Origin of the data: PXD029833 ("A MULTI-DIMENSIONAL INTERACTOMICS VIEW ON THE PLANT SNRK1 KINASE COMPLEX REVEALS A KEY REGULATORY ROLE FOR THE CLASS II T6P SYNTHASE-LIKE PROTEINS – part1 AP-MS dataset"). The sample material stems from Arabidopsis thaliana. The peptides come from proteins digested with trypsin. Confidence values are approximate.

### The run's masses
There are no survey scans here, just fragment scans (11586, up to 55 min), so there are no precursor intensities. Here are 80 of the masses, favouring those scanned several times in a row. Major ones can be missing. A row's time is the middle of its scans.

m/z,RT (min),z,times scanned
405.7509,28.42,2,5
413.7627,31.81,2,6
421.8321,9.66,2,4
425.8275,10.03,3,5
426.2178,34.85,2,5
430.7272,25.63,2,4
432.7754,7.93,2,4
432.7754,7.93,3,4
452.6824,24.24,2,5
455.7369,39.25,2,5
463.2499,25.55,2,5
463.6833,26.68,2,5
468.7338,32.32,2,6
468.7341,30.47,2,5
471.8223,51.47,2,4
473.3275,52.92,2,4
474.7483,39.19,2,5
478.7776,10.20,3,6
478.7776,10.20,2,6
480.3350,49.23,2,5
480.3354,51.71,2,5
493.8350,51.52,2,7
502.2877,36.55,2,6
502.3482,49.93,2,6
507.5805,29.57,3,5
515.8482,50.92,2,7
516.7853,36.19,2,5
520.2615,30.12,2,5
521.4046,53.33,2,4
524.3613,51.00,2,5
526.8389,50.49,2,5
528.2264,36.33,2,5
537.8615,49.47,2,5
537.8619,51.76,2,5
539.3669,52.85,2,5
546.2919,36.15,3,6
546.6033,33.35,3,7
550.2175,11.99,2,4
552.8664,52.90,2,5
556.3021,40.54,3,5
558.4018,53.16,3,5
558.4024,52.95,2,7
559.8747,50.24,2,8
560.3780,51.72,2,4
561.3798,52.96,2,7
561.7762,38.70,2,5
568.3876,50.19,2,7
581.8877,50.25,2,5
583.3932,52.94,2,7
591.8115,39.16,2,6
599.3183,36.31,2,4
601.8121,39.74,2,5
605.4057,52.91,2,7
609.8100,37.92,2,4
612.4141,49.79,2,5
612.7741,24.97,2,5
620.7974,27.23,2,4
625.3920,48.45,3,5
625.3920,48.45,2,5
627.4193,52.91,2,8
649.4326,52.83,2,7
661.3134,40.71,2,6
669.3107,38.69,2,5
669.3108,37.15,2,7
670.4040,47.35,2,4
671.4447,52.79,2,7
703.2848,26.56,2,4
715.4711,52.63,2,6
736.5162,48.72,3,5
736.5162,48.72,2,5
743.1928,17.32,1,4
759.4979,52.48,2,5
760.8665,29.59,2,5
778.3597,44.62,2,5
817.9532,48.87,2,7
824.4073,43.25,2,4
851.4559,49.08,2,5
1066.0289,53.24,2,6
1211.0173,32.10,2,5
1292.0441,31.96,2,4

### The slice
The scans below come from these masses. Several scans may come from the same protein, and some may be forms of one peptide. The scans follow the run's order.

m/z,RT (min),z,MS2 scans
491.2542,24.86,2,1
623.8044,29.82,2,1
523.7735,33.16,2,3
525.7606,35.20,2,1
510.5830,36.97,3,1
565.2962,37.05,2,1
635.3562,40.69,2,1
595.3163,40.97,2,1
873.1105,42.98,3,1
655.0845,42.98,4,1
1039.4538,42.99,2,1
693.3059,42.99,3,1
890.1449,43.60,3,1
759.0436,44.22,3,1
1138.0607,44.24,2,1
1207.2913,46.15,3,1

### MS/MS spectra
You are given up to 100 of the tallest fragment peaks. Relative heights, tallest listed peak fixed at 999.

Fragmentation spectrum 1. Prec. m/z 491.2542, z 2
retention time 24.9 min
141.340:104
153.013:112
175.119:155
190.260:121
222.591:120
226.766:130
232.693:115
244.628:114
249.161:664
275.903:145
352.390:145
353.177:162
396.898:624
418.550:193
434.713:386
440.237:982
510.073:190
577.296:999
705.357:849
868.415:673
Peak identities:
  577.296 y4
  440.237 y3
  705.357 y5
  868.415 y6
  249.161 a2
  434.713 y6 2+
  353.177 y5 2+
  175.119 y1
Assignment: IYQHHQR
Estimated confidence: 99%
Source protein: RING-type E3 ubiquitin transferase (Q9MAI1)

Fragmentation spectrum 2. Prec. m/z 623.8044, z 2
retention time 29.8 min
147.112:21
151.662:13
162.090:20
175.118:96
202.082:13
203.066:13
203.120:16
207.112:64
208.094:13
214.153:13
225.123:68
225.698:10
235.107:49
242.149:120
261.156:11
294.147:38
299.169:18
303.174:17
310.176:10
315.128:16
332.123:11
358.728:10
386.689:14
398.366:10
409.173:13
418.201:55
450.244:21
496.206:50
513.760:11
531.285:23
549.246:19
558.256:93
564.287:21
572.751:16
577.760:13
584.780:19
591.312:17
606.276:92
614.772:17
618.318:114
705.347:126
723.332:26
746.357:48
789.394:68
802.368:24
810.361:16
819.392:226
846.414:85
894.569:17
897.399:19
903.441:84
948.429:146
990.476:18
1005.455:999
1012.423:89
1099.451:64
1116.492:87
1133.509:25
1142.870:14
Peak identities:
  1005.455 y9
  819.392 y7
  948.429 y8
  705.347 y6
  242.149 b2
  618.318 y5
  175.118 y1
  558.256 y10-H2O 2+
  1116.492 y10-NH3
  225.123 b2-NH3
  418.201 y3
  1133.509 y10
  802.368 y7-NH3
  531.285 y4
  299.169 b3
  315.128 int(QGE)
  214.153 a2
  202.082 int(NS)
Assignment: LQGENSSLNER
Estimated confidence: 99%
Source protein: Guanylate-binding family protein (GBPL3, F4KG14)
Probably mixed in: FSDSSVQSDM[Oxidation]K (2+, m/z 623.77): y1 147.112, b2 235.107, y2 294.147, y3 409.173, y4 496.206, y6 723.332, y7 810.361, y9 1012.423, y10 1099.451

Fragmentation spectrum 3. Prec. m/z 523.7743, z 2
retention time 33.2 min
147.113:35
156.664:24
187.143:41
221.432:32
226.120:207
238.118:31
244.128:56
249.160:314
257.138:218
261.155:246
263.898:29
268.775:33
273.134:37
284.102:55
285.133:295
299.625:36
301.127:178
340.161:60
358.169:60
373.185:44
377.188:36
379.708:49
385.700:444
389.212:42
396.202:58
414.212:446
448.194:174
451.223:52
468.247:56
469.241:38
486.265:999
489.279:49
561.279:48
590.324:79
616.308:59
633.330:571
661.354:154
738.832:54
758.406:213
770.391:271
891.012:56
Peak identities:
  486.265 y4
  633.330 y5
  414.212 b3
  385.700 y6 2+
  249.160 a2
  285.133 int(HF)
  770.391 y6
  261.155 y2
  257.138 int(HF-CO)
  301.127 int(YH)
  448.194 int(YHF)
  340.161 int(PQN)
  616.308 y5-NH3
  396.202 b3-H2O
  244.128 y2-NH3
  561.279 b4
  373.185 int(FPQ)
  389.212 y3
  469.241 y4-NH3
  273.134 int(YH-CO)
  377.188 y6-NH3 2+
  147.113 y1
Assignment: IYHFPQNK
Estimated confidence: 99%
Source protein: SUPPRESSOR-OF-WHITE-APRICOT/SURP RNA-binding domain containing protein 1 (SWAP1, O49570)

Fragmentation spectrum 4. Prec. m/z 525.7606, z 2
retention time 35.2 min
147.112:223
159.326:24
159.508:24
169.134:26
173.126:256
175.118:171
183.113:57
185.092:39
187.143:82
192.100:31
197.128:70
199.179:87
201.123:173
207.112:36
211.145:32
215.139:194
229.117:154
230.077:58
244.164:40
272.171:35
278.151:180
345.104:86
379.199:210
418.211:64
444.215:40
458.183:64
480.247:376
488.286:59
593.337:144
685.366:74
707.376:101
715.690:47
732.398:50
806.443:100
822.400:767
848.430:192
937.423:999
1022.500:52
Peak identities:
  937.423 y8
  822.400 y7
  480.247 y4
  147.112 y1
  379.199 y3
  215.139 int(IT)
  278.151 y2
  201.123 a2
  229.117 b2
  593.337 y5
  707.376 y6
  345.104 int(DDN)
  187.143 int(IT-CO)
  197.128 int(IT-H2O)
  458.183 b4
  230.077 int(DN)
Assignment: IDDNITTMK
Estimated confidence: 99%
Source protein: Probable UMP-CMP kinase 2 (UMK2, Q6NMK6)

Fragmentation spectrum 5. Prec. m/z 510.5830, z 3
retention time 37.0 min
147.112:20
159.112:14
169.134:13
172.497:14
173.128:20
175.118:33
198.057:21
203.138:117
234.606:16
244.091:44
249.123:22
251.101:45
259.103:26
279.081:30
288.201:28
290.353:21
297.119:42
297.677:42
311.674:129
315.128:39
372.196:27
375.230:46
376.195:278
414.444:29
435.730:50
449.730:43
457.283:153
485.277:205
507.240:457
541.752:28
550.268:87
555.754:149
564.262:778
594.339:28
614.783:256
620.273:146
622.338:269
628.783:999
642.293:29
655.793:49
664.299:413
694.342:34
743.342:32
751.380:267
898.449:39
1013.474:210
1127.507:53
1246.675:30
Peak identities:
  628.783 b10 2+
  564.262 b9 2+
  507.240 b8 2+
  664.299 b11 2+
  376.195 b6 2+
  622.338 b5
  751.380 b6
  1013.474 b8
  485.277 b4
  457.283 a4
  555.754 b9-NH3 2+
  620.273 b10-NH3 2+
  311.674 b5 2+
  203.138 y2
  1127.507 b9
  655.793 b11-NH3 2+
  244.091 int(NE)
  449.730 b7 2+
  297.119 int(NEA-H2O)
  315.128 int(NEA)
  898.449 b7
  372.196 b3
Assignment: RTNLHEFDNEALA
Estimated confidence: 99%
Source protein: SUPPRESSOR-OF-WHITE-APRICOT/SURP RNA-binding domain containing protein 1 (SWAP1, O49570)

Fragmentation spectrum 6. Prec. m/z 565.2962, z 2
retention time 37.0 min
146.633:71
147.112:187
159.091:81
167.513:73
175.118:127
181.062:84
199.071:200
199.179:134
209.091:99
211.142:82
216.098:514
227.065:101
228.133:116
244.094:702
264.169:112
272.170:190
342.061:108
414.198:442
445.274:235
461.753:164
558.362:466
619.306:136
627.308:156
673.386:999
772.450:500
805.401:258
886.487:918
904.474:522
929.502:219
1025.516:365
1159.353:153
Peak identities:
  673.386 y6
  886.487 y8
  244.094 b2
  216.098 a2
  772.450 y7
  558.362 y5
  414.198 int(DLNA)
  445.274 y4
  147.112 y1
  228.133 int(LN)
  227.065 b2-NH3
Assignment: NENVDLNAIK
Estimated confidence: 99%
Source protein: Elongator complex protein 3 (HAG3, Q93ZR1)

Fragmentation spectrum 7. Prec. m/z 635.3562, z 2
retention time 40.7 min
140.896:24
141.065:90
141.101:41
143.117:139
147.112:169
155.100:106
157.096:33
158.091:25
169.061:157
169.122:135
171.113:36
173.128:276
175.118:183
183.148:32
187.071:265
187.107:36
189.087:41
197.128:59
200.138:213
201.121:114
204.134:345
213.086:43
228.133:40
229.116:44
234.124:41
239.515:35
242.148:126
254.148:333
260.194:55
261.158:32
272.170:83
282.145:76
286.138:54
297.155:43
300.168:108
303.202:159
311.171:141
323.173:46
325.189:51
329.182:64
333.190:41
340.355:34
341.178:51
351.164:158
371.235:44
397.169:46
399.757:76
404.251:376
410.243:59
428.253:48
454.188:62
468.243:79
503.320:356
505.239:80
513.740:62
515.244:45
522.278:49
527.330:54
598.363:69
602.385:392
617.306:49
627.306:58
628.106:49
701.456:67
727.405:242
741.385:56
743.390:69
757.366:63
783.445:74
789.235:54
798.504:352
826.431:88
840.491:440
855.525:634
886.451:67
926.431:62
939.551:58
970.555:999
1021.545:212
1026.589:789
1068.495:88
Peak identities:
  970.555 y10
  855.525 y9
  602.385 y6
  404.251 y4
  503.320 y5
  798.504 y8
  204.134 y2
  254.148 int(GPV)
  173.128 int(VT-CO)
  187.071 b2
  147.112 y1
  303.202 y3
  169.061 b2-H2O
  143.117 int(GI-CO)
  201.121 int(VT)
  399.757 y8 2+
  282.145 b3-H2O
  701.456 y7
  454.188 b5-H2O
  197.128 int(PV)
  286.138 int(GID)
  397.169 b4-H2O
  229.116 int(ID)
  171.113 int(GI)
  187.107 y2-NH3
  157.096 int(VG)
Assignment: EGIDGPVVVTVGK
Estimated confidence: 99%
Source protein: Protein RNA-directed DNA methylation 3 (RDM3, F4JW79)

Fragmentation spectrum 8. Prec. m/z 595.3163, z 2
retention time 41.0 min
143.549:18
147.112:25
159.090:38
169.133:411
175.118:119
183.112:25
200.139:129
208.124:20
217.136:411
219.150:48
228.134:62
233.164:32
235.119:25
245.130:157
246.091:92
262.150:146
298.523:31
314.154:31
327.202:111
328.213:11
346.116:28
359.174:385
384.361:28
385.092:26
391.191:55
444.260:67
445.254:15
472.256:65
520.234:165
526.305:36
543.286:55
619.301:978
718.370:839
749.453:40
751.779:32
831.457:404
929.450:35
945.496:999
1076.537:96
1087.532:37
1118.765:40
Peak identities:
  945.496 y8
  619.301 y5
  718.370 y6
  217.136 a2
  831.457 y7
  359.174 b3
  520.234 y4
  245.130 b2
  262.150 y2
  200.139 int(NL-CO)
  175.118 y1
  327.202 int(NLV)
  1076.537 y9
  246.091 int(MN)
  444.260 a4
  472.256 b4
  228.134 int(NL)
  391.191 y3
Assignment: LMNLVVEESR
Estimated confidence: 99%
Source protein: ATP sulfurylase 4, chloroplastic (APS4, Q9S7D8)

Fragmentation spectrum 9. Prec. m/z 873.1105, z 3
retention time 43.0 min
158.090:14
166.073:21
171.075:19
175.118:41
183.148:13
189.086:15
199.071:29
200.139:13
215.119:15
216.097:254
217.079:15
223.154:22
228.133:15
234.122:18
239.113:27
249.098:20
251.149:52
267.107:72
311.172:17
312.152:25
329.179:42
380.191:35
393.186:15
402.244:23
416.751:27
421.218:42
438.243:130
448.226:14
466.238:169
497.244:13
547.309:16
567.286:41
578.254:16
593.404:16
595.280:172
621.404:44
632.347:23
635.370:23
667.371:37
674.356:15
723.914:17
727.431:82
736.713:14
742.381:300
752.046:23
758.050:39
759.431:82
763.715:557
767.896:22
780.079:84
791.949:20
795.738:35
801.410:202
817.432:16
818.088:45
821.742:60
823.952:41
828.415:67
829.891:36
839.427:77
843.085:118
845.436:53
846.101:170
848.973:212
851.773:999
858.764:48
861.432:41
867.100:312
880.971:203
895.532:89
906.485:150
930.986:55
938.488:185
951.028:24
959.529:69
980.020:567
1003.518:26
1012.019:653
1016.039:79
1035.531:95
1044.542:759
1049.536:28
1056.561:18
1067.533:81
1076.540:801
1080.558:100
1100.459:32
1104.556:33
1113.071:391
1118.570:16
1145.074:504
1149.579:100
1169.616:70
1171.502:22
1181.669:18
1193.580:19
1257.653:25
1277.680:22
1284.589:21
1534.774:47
Peak identities:
  851.773 p-CH4SO 3+
  1076.540 y19 2+
  1044.542 y19-CH4SO 2+
  1012.019 y18 2+
  980.020 y18-CH4SO 2+
  763.715 y20 3+
  1145.074 y20 2+
  1113.071 y20-CH4SO 2+
  867.100 p-H2O 3+
  216.097 b2
  848.973 y16-CH4SO 2+
  880.971 y16 2+
  801.410 y21 3+
  938.488 y17 2+
  595.280 b5
  466.238 b4
  906.485 y17-CH4SO 2+
  438.243 a4
  895.532 y9-CH4SO
  727.431 y14-CH4SO 2+
  759.431 y14 2+
  1067.533 y19-H2O 2+
  839.427 y22 3+
  959.529 y9
  329.179 b3
  823.952 y15 2+
  567.286 a5
  175.118 y1
  667.371 y12 2+
  829.891 b14 2+
  380.191 int(LHE)
  1100.459 b9
  199.071 b2-NH3
  312.152 b3-NH3
  635.370 y12-CH4SO 2+
  1171.502 b10
  1284.589 b11
  791.949 y15-CH4SO 2+
  1193.580 b21 2+
  723.914 y13 2+
  311.172 b3-H2O
  578.254 b5-NH3
  448.226 b4-H2O
  158.090 y1-NH3
Assignment: TNLHEFDNEALAFRPILGSM[Oxidation]LGR
Estimated confidence: 99%
Source protein: SUPPRESSOR-OF-WHITE-APRICOT/SURP RNA-binding domain containing protein 1 (SWAP1, O49570)

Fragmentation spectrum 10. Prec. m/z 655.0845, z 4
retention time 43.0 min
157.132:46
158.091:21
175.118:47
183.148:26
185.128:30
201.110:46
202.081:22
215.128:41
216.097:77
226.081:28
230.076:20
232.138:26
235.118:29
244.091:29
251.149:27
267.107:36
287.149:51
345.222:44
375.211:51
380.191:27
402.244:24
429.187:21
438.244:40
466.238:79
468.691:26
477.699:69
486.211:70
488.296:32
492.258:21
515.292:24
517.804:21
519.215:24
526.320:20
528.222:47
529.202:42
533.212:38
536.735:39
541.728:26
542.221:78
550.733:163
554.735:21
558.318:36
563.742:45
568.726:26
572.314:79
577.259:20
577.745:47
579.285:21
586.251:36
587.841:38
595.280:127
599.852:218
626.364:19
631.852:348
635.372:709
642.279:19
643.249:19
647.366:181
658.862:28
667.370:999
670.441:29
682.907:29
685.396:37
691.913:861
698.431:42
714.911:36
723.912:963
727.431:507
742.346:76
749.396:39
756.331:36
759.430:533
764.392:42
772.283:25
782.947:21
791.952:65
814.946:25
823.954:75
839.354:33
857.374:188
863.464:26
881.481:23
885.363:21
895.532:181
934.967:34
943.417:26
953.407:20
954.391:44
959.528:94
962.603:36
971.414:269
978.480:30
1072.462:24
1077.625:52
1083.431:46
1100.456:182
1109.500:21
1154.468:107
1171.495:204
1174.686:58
Same neutral mass as scan 9, at another charge and at about the same time. Recurring here: that scan's b9, b10, y1, y9, y12 2+, y13 2+, y14 2+ and y15 2+.
Peak identities:
  667.370 y12 2+
  723.912 y13 2+
  691.913 y13-CH4SO 2+
  635.372 y12-CH4SO 2+
  759.430 y14 2+
  727.431 y14-CH4SO 2+
  631.852 y11 2+
  971.414 b8
  599.852 y11-CH4SO 2+
  1171.495 b10
  857.374 b7
  1100.456 b9
  895.532 y9-CH4SO
  550.733 b9 2+
  595.280 b5
  1154.468 b10-NH3
  959.528 y9
  466.238 b4
  572.314 y6-CH4SO
  542.221 b9-NH3 2+
  216.097 b2
  742.346 b6
  823.954 y15 2+
  486.211 b8 2+
  477.699 b8-NH3 2+
  791.952 y15-CH4SO 2+
  375.211 int(AFR)
  175.118 y1
  157.132 int(AL-CO)
  1083.431 b9-NH3
  954.391 b8-NH3
  345.222 y3
  529.202 int(HEFD)
  438.244 a4
  749.396 y7
  685.396 y7-CH4SO
  267.107 int(HE)
  586.251 b10 2+
  558.318 y10 2+
  714.911 y13-H2O 2+
  934.967 b16 2+
  488.296 int(LAFR)
  185.128 int(AL)
  244.091 int(NE)
  658.862 y12-NH3 2+
  226.081 int(NE-H2O)
  251.149 int(LH)
  380.191 int(LHE)
  943.417 a8
  232.138 y2
  541.728 b9-H2O 2+
  814.946 y15-H2O 2+
  1072.462 a9
  515.292 y5-CH4SO
  202.081 int(DN-CO)
  492.258 y4
  158.091 y1-NH3
  429.187 b7 2+
  579.285 y5
  953.407 b8-H2O
  526.320 y10-CH4SO 2+
  230.076 int(DN)
Assignment: TNLHEFDNEALAFRPILGSM[Oxidation]LGR
Estimated confidence: 99%
Source protein: SUPPRESSOR-OF-WHITE-APRICOT/SURP RNA-binding domain containing protein 1 (SWAP1, O49570)

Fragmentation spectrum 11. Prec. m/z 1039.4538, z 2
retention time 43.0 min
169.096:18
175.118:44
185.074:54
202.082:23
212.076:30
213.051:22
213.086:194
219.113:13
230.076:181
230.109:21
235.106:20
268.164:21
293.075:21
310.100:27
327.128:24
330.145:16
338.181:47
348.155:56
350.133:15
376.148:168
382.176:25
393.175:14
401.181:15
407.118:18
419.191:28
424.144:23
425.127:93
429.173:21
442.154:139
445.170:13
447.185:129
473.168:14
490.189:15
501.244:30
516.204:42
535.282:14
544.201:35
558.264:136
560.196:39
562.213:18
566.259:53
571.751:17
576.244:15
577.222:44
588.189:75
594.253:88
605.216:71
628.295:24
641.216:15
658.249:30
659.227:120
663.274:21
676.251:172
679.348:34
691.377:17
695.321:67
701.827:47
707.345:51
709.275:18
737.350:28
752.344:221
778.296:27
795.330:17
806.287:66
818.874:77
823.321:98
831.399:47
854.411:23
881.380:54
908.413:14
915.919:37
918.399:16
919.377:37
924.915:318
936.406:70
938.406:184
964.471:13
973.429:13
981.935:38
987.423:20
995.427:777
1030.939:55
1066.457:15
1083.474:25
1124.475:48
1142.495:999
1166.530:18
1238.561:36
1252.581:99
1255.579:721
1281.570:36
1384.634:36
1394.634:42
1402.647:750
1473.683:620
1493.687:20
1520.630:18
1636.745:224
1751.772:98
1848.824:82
Peak identities:
  1142.495 y10
  995.427 y9
  1402.647 y12
  1255.579 y11
  1473.683 y13
  924.915 y16 2+
  1636.745 y14
  752.344 y6
  213.086 int(PD)
  938.406 y8
  230.076 b2
  676.251 b6
  376.148 int(PDY)
  442.154 b4
  558.264 y4
  447.185 int(PDYA)
  659.227 b6-NH3
  823.321 b7
  1751.772 y15
  425.127 b4-NH3
  594.253 int(PDYAF)
  1848.824 y16
  818.874 y14 2+
  588.189 b5-NH3
  605.216 b5
  936.406 b8
  695.321 y5
  806.287 b7-NH3
  1030.939 p-NH3 2+
  881.380 y7
  1124.475 y10-H2O
  338.181 y2
  701.827 y12 2+
  577.222 a5
  175.118 y1
  981.935 y17 2+
  919.377 b8-NH3
  1384.634 y12-H2O
  1238.561 y11-NH3
  658.249 b6-H2O
  501.244 y3
  737.350 y13 2+
  310.100 b3-NH3
  382.176 int(YAF)
  1083.474 b9
  327.128 b3
  628.295 y11 2+
  202.082 a2
  424.144 b4-H2O
  213.051 b2-NH3
  235.106 int(YA)
  1520.630 b14
  795.330 a7
  571.751 y10 2+
  918.399 b8-H2O
  490.189 int(NPDY)
  350.133 int(DYA)
  908.413 a8
  219.113 int(AF)
  973.429 y17-NH3 2+
Assignment: DNPDYAFLFGGEGHGYYR
Estimated confidence: 99%
Source protein: SUPPRESSOR-OF-WHITE-APRICOT/SURP RNA-binding domain containing protein 1 (SWAP1, O49570)

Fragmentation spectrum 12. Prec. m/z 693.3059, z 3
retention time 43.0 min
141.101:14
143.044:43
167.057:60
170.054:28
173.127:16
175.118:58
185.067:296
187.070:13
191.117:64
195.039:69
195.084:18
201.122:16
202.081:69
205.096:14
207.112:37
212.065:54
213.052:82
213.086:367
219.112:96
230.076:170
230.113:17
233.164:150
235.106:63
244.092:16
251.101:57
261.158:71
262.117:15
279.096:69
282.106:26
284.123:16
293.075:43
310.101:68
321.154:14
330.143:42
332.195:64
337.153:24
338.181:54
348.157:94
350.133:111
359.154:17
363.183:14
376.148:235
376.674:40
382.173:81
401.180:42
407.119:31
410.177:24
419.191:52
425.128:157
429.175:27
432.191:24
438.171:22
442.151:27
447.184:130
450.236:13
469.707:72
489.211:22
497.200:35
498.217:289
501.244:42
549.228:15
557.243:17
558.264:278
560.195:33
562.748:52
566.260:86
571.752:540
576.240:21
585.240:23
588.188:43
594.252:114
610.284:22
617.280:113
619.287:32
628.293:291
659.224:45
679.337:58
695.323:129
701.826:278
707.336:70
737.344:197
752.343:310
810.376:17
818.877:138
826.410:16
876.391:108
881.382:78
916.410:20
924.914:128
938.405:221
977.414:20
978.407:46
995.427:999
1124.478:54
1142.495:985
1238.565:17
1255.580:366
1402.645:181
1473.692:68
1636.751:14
Same neutral mass as scan 11, in a different charge state and at about the same time. Shared peaks include scan 11's y11 2+, y12, y12 2+, y13, y13 2+, y14, y14 2+ and y16 2+.
Peak identities:
  995.427 y9
  1142.495 y10
  571.752 y10 2+
  213.086 int(PD)
  1255.580 y11
  752.343 y6
  628.293 y11 2+
  498.217 y9 2+
  558.264 y4
  701.826 y12 2+
  376.148 int(PDY)
  938.405 y8
  737.344 y13 2+
  1402.645 y12
  230.076 b2
  425.128 b4-NH3
  233.164 int(FL-CO)
  818.877 y14 2+
  447.184 int(PDYA)
  695.323 y5
  924.914 y16 2+
  594.252 int(PDYAF)
  350.133 int(DYA)
  876.391 y15 2+
  219.112 int(AF)
  213.052 b2-NH3
  382.173 int(YAF)
  881.382 y7
  469.707 y8 2+
  261.158 int(FL)
  707.336 int(PDYAFL)
  202.081 a2
  279.096 int(DY)
  310.101 b3-NH3
  1473.692 y13
  191.117 int(AF-CO)
  332.195 int(AFL)
  235.106 int(YA)
  175.118 y1
  251.101 int(DY-CO)
  338.181 y2
  212.065 b2-H2O
  1124.478 y10-H2O
  562.748 y10-H2O 2+
  978.407 y9-NH3
  659.224 b6-NH3
  588.188 b5-NH3
  501.244 y3
  376.674 y6 2+
  207.112 int(YA-CO)
  497.200 int(DYAF)
  619.287 y11-H2O 2+
  442.151 b4
  432.191 y7-H2O 2+
  489.211 y9-H2O 2+
  916.410 y16-NH3 2+
  977.414 y9-H2O
  244.092 int(GGE)
  262.117 int(FGG)
  205.096 int(FG)
  321.154 y2-NH3
  1636.751 y14
  187.070 int(GE)
Assignment: DNPDYAFLFGGEGHGYYR
Estimated confidence: 99%
Source protein: SUPPRESSOR-OF-WHITE-APRICOT/SURP RNA-binding domain containing protein 1 (SWAP1, O49570)

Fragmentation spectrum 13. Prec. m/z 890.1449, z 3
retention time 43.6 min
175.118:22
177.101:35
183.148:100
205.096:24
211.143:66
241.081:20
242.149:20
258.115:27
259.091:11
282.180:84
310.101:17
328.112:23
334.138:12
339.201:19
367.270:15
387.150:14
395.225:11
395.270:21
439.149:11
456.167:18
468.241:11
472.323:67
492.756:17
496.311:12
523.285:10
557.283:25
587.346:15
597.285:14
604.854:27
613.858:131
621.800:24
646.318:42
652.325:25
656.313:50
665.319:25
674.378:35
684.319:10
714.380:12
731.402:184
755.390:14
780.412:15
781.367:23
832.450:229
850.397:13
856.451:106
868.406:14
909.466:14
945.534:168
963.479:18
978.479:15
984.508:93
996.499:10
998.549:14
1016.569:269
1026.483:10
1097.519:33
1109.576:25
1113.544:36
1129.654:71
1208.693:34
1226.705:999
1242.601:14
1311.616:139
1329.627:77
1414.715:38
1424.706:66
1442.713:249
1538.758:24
Peak identities:
  1226.705 y12
  1016.569 y10
  1442.713 b13
  832.450 y8
  731.402 y7
  945.534 y9
  1311.616 b12-H2O
  613.858 y12 2+
  856.451 b8
  183.148 int(PI-CO)
  984.508 b9
  282.180 int(PIA)
  1329.627 b12
  1129.654 y11
  472.323 y4
  1424.706 b13-H2O
  211.143 int(PI)
  656.313 b12-H2O 2+
  646.318 b6
  1414.715 a13
  1113.544 b10
  177.101 a2
  674.378 y6
  1208.693 y12-H2O
  604.854 y12-H2O 2+
  665.319 b12 2+
  652.325 int(PSPIQE)
  557.283 b10 2+
  205.096 b2
  621.800 b11 2+
  175.118 y1
  242.149 int(IQ)
  241.081 int(EE-H2O)
  339.201 int(PIQ)
  492.756 b9 2+
  587.346 y5
  597.285 int(PIQEE)
  387.150 int(QEE)
  1242.601 b11
  334.138 b3
  496.311 int(PIALT)
  714.380 y7-NH3
  468.241 int(PIQE)
  259.091 int(EE)
  395.225 int(PSPI)
  523.285 int(PSPIQ)
  684.319 int(PIQEES)
Assignment: GFEKPSPIQEESIPIALTGSDILAR
Estimated confidence: 99%
Source protein: DEAD-box ATP-dependent RNA helicase 12 (RH12, Q9M2E0) (or a close relative)

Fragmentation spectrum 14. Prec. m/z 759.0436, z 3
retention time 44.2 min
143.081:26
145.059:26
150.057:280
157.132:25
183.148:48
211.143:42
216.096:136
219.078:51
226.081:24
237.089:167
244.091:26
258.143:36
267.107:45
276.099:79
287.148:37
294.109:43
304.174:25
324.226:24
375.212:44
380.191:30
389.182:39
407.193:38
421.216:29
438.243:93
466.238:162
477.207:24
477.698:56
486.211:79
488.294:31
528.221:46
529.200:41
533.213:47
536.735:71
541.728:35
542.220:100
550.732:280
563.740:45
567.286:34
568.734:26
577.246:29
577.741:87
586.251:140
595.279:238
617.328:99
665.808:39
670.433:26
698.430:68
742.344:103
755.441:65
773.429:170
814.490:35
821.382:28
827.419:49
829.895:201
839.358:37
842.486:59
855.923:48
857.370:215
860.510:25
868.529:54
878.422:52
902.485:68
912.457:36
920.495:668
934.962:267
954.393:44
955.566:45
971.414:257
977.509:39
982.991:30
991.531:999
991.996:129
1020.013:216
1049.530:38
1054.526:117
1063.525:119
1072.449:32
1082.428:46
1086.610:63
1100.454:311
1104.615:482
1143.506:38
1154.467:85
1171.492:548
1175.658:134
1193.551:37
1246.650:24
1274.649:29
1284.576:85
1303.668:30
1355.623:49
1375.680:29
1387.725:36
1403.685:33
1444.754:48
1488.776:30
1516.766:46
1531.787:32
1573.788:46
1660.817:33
Against scan 10, this peptide measures about 342.20 Da lighter. Shared peaks include scan 10's b7, b8, b8 2+, b9, b9 2+, b10, b10 2+ and b16 2+. Shifted by that mass: that scan's y4 to 150.057 (y1 here), y5 to 237.089 (y2 here), y7 to 407.193 (y4 here), y9 to 617.328 (y6 here).
Peak identities:
  991.531 y9
  920.495 y8
  1171.492 b10
  1104.615 y10
  1100.454 b9
  150.057 y1
  550.732 b9 2+
  934.962 b16 2+
  971.414 b8
  595.279 b5
  1020.013 b18 2+
  857.370 b7
  829.895 b14 2+
  773.429 y7
  237.089 y2
  466.238 b4
  586.251 b10 2+
  216.096 b2
  1175.658 y11
  1063.525 b19 2+
  1054.526 b19-H2O 2+
  742.344 b6
  542.220 b9-NH3 2+
  617.328 y6
  438.243 a4
  577.741 b10-NH3 2+
  1284.576 b11
  1154.467 b10-NH3
  276.099 y3-H2O
  486.211 b8 2+
  902.485 y8-H2O
  1086.610 y10-H2O
  477.698 b8-NH3 2+
  878.422 b15 2+
  219.078 y2-H2O
  1355.623 b12
  183.148 int(PI-CO)
  267.107 int(HE)
  375.212 int(AFR)
  954.393 b8-NH3
  294.109 y3
  211.143 int(PI)
  529.200 int(HEFD)
  389.182 y4-H2O
  407.193 y4
  1143.506 a10
  839.358 b7-H2O
  258.143 int(LGS)
  541.728 b9-H2O 2+
  567.286 a5
  488.294 int(LAFR)
  380.191 int(LHE)
  982.991 b17-NH3 2+
  577.246 b10-H2O 2+
  821.382 b14-NH3 2+
  145.059 int(GS)
  244.091 int(NE)
  304.174 int(FR)
  324.226 int(PIL)
  226.081 int(NE-H2O)
  477.207 b8-H2O 2+
Assignment: TNLHEFDNEALAFRPILGSM
Estimated confidence: 99%
Source protein: SUPPRESSOR-OF-WHITE-APRICOT/SURP RNA-binding domain containing protein 1 (SWAP1, O49570)

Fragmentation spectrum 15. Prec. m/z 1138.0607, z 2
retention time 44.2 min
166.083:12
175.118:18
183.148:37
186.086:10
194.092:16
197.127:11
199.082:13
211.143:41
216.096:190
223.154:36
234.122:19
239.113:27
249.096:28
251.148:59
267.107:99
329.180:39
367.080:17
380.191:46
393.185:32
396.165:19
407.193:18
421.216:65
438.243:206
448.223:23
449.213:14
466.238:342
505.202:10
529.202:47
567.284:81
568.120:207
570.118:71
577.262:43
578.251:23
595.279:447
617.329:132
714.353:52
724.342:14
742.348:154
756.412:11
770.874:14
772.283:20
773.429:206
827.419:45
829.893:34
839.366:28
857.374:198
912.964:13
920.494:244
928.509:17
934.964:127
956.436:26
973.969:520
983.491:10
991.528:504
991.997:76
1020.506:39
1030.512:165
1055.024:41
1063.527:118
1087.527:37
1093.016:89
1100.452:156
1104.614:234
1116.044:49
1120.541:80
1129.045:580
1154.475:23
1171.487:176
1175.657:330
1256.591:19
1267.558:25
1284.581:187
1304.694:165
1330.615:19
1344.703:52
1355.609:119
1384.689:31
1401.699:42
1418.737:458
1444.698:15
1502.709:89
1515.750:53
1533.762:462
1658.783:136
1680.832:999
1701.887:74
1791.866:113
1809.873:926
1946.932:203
Same neutral mass as scan 14, at another charge and at about the same time. Shared peaks include scan 14's b19 2+, y4, y6, y7, y8, y9, y10 and y11.
Peak identities:
  1680.832 y15
  1809.873 y16
  1129.045 p-H2O 2+
  973.969 y17 2+
  991.528 y9
  1533.762 y14
  1418.737 y13
  595.279 b5
  466.238 b4
  1175.657 y11
  920.494 y8
  1104.614 y10
  438.243 a4
  773.429 y7
  1946.932 y17
  857.374 b7
  216.096 b2
  1284.581 b11
  1171.487 b10
  1304.694 y12
  1030.512 y18 2+
  1100.452 b9
  742.348 b6
  1658.783 b14
  617.329 y6
  934.964 b16 2+
  1355.609 b12
  1063.527 b19 2+
  1791.866 y16-H2O
  267.107 int(HE)
  567.284 a5
  251.148 int(LH)
  1515.750 y14-H2O
  714.353 a6
  529.202 int(HEFD)
  380.191 int(LHE)
  1401.699 y13-NH3
  1055.024 b19-NH3 2+
  211.143 int(PI)
  329.180 b3
  1087.527 y19 2+
  183.148 int(PI-CO)
  223.154 int(LH-CO)
  829.893 b14 2+
  839.366 b7-H2O
  249.096 int(HE-H2O)
  239.113 int(HE-CO)
  1267.558 b11-NH3
  1154.475 b10-NH3
  578.251 b5-NH3
  448.223 b4-H2O
  407.193 y4
  449.213 b4-NH3
  724.342 b6-H2O
Assignment: TNLHEFDNEALAFRPILGSM
Estimated confidence: 99%
Source protein: SUPPRESSOR-OF-WHITE-APRICOT/SURP RNA-binding domain containing protein 1 (SWAP1, O49570)

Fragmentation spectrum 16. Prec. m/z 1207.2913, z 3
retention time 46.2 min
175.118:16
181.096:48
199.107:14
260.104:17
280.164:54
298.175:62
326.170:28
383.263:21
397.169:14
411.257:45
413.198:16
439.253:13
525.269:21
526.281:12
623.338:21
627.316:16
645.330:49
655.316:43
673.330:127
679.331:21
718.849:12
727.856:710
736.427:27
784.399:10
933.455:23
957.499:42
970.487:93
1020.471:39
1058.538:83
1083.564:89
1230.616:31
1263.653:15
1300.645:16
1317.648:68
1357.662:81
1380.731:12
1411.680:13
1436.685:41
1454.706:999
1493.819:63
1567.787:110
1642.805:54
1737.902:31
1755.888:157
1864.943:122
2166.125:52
Peak identities:
  1454.706 y13
  727.856 y13 2+
  1755.888 b17
  673.330 b7
  1864.943 y17
  1567.787 y14
  1058.538 y9
  1357.662 y12
  1317.648 b13
  298.175 int(SPL)
  1642.805 b16
  280.164 int(SPL-H2O)
  2166.125 b21
  181.096 int(PT-H2O)
  411.257 int(LSPL)
  655.316 b7-H2O
  957.499 y8
  1436.685 y13-H2O
  1020.471 b10
  1230.616 b12
  1737.902 b17-H2O
  326.170 int(PLD)
  933.455 b9
  623.338 int(PLSPLD)
  679.331 y12 2+
  260.104 b2
  175.118 y1
  413.198 int(SPLD)
  397.169 int(PPSD)
  199.107 int(PT)
  439.253 int(PLDI)
  718.849 y13-H2O 2+
  784.399 y14 2+
Assignment: MQIGSGVPYSPLSPLDIPTVIPPSDTPQSEVLER
Estimated confidence: 90%
Source protein: SUPPRESSOR-OF-WHITE-APRICOT/SURP RNA-binding domain containing protein 1 (SWAP1, O49570)

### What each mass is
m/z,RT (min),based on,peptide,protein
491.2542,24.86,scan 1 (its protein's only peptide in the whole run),IYQHHQR,RING-type E3 ubiquitin transferase (Q9MAI1) (rests on one peptide)
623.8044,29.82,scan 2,LQGENSSLNER,GBPL3
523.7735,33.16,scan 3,IYHFPQNK,SWAP1
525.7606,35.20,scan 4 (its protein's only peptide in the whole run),IDDNITTMK,UMK2 (rests on one peptide)
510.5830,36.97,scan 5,RTNLHEFDNEALA,SWAP1
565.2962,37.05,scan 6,NENVDLNAIK,HAG3
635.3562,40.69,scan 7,EGIDGPVVVTVGK,RDM3
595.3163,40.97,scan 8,LMNLVVEESR,APS4
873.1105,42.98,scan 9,TNLHEFDNEALAFRPILGSM[Oxidation]LGR,SWAP1
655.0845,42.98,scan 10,TNLHEFDNEALAFRPILGSM[Oxidation]LGR,SWAP1
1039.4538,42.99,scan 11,DNPDYAFLFGGEGHGYYR,SWAP1
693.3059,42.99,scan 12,DNPDYAFLFGGEGHGYYR,SWAP1
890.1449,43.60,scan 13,GFEKPSPIQEESIPIALTGSDILAR,RH12 (or a close relative)
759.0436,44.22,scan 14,TNLHEFDNEALAFRPILGSM,SWAP1
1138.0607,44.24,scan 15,TNLHEFDNEALAFRPILGSM,SWAP1
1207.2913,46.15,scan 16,MQIGSGVPYSPLSPLDIPTVIPPSDTPQSEVLER,SWAP1

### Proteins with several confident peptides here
- Scans 3, 5, 9, 10, 11, 12, 14, 15 and 16: 6 peptides of SUPPRESSOR-OF-WHITE-APRICOT/SURP RNA-binding domain containing protein 1 (SWAP1, O49570). These scans cover residues 154-171, 341-372 and 506-539 of its 650 residues.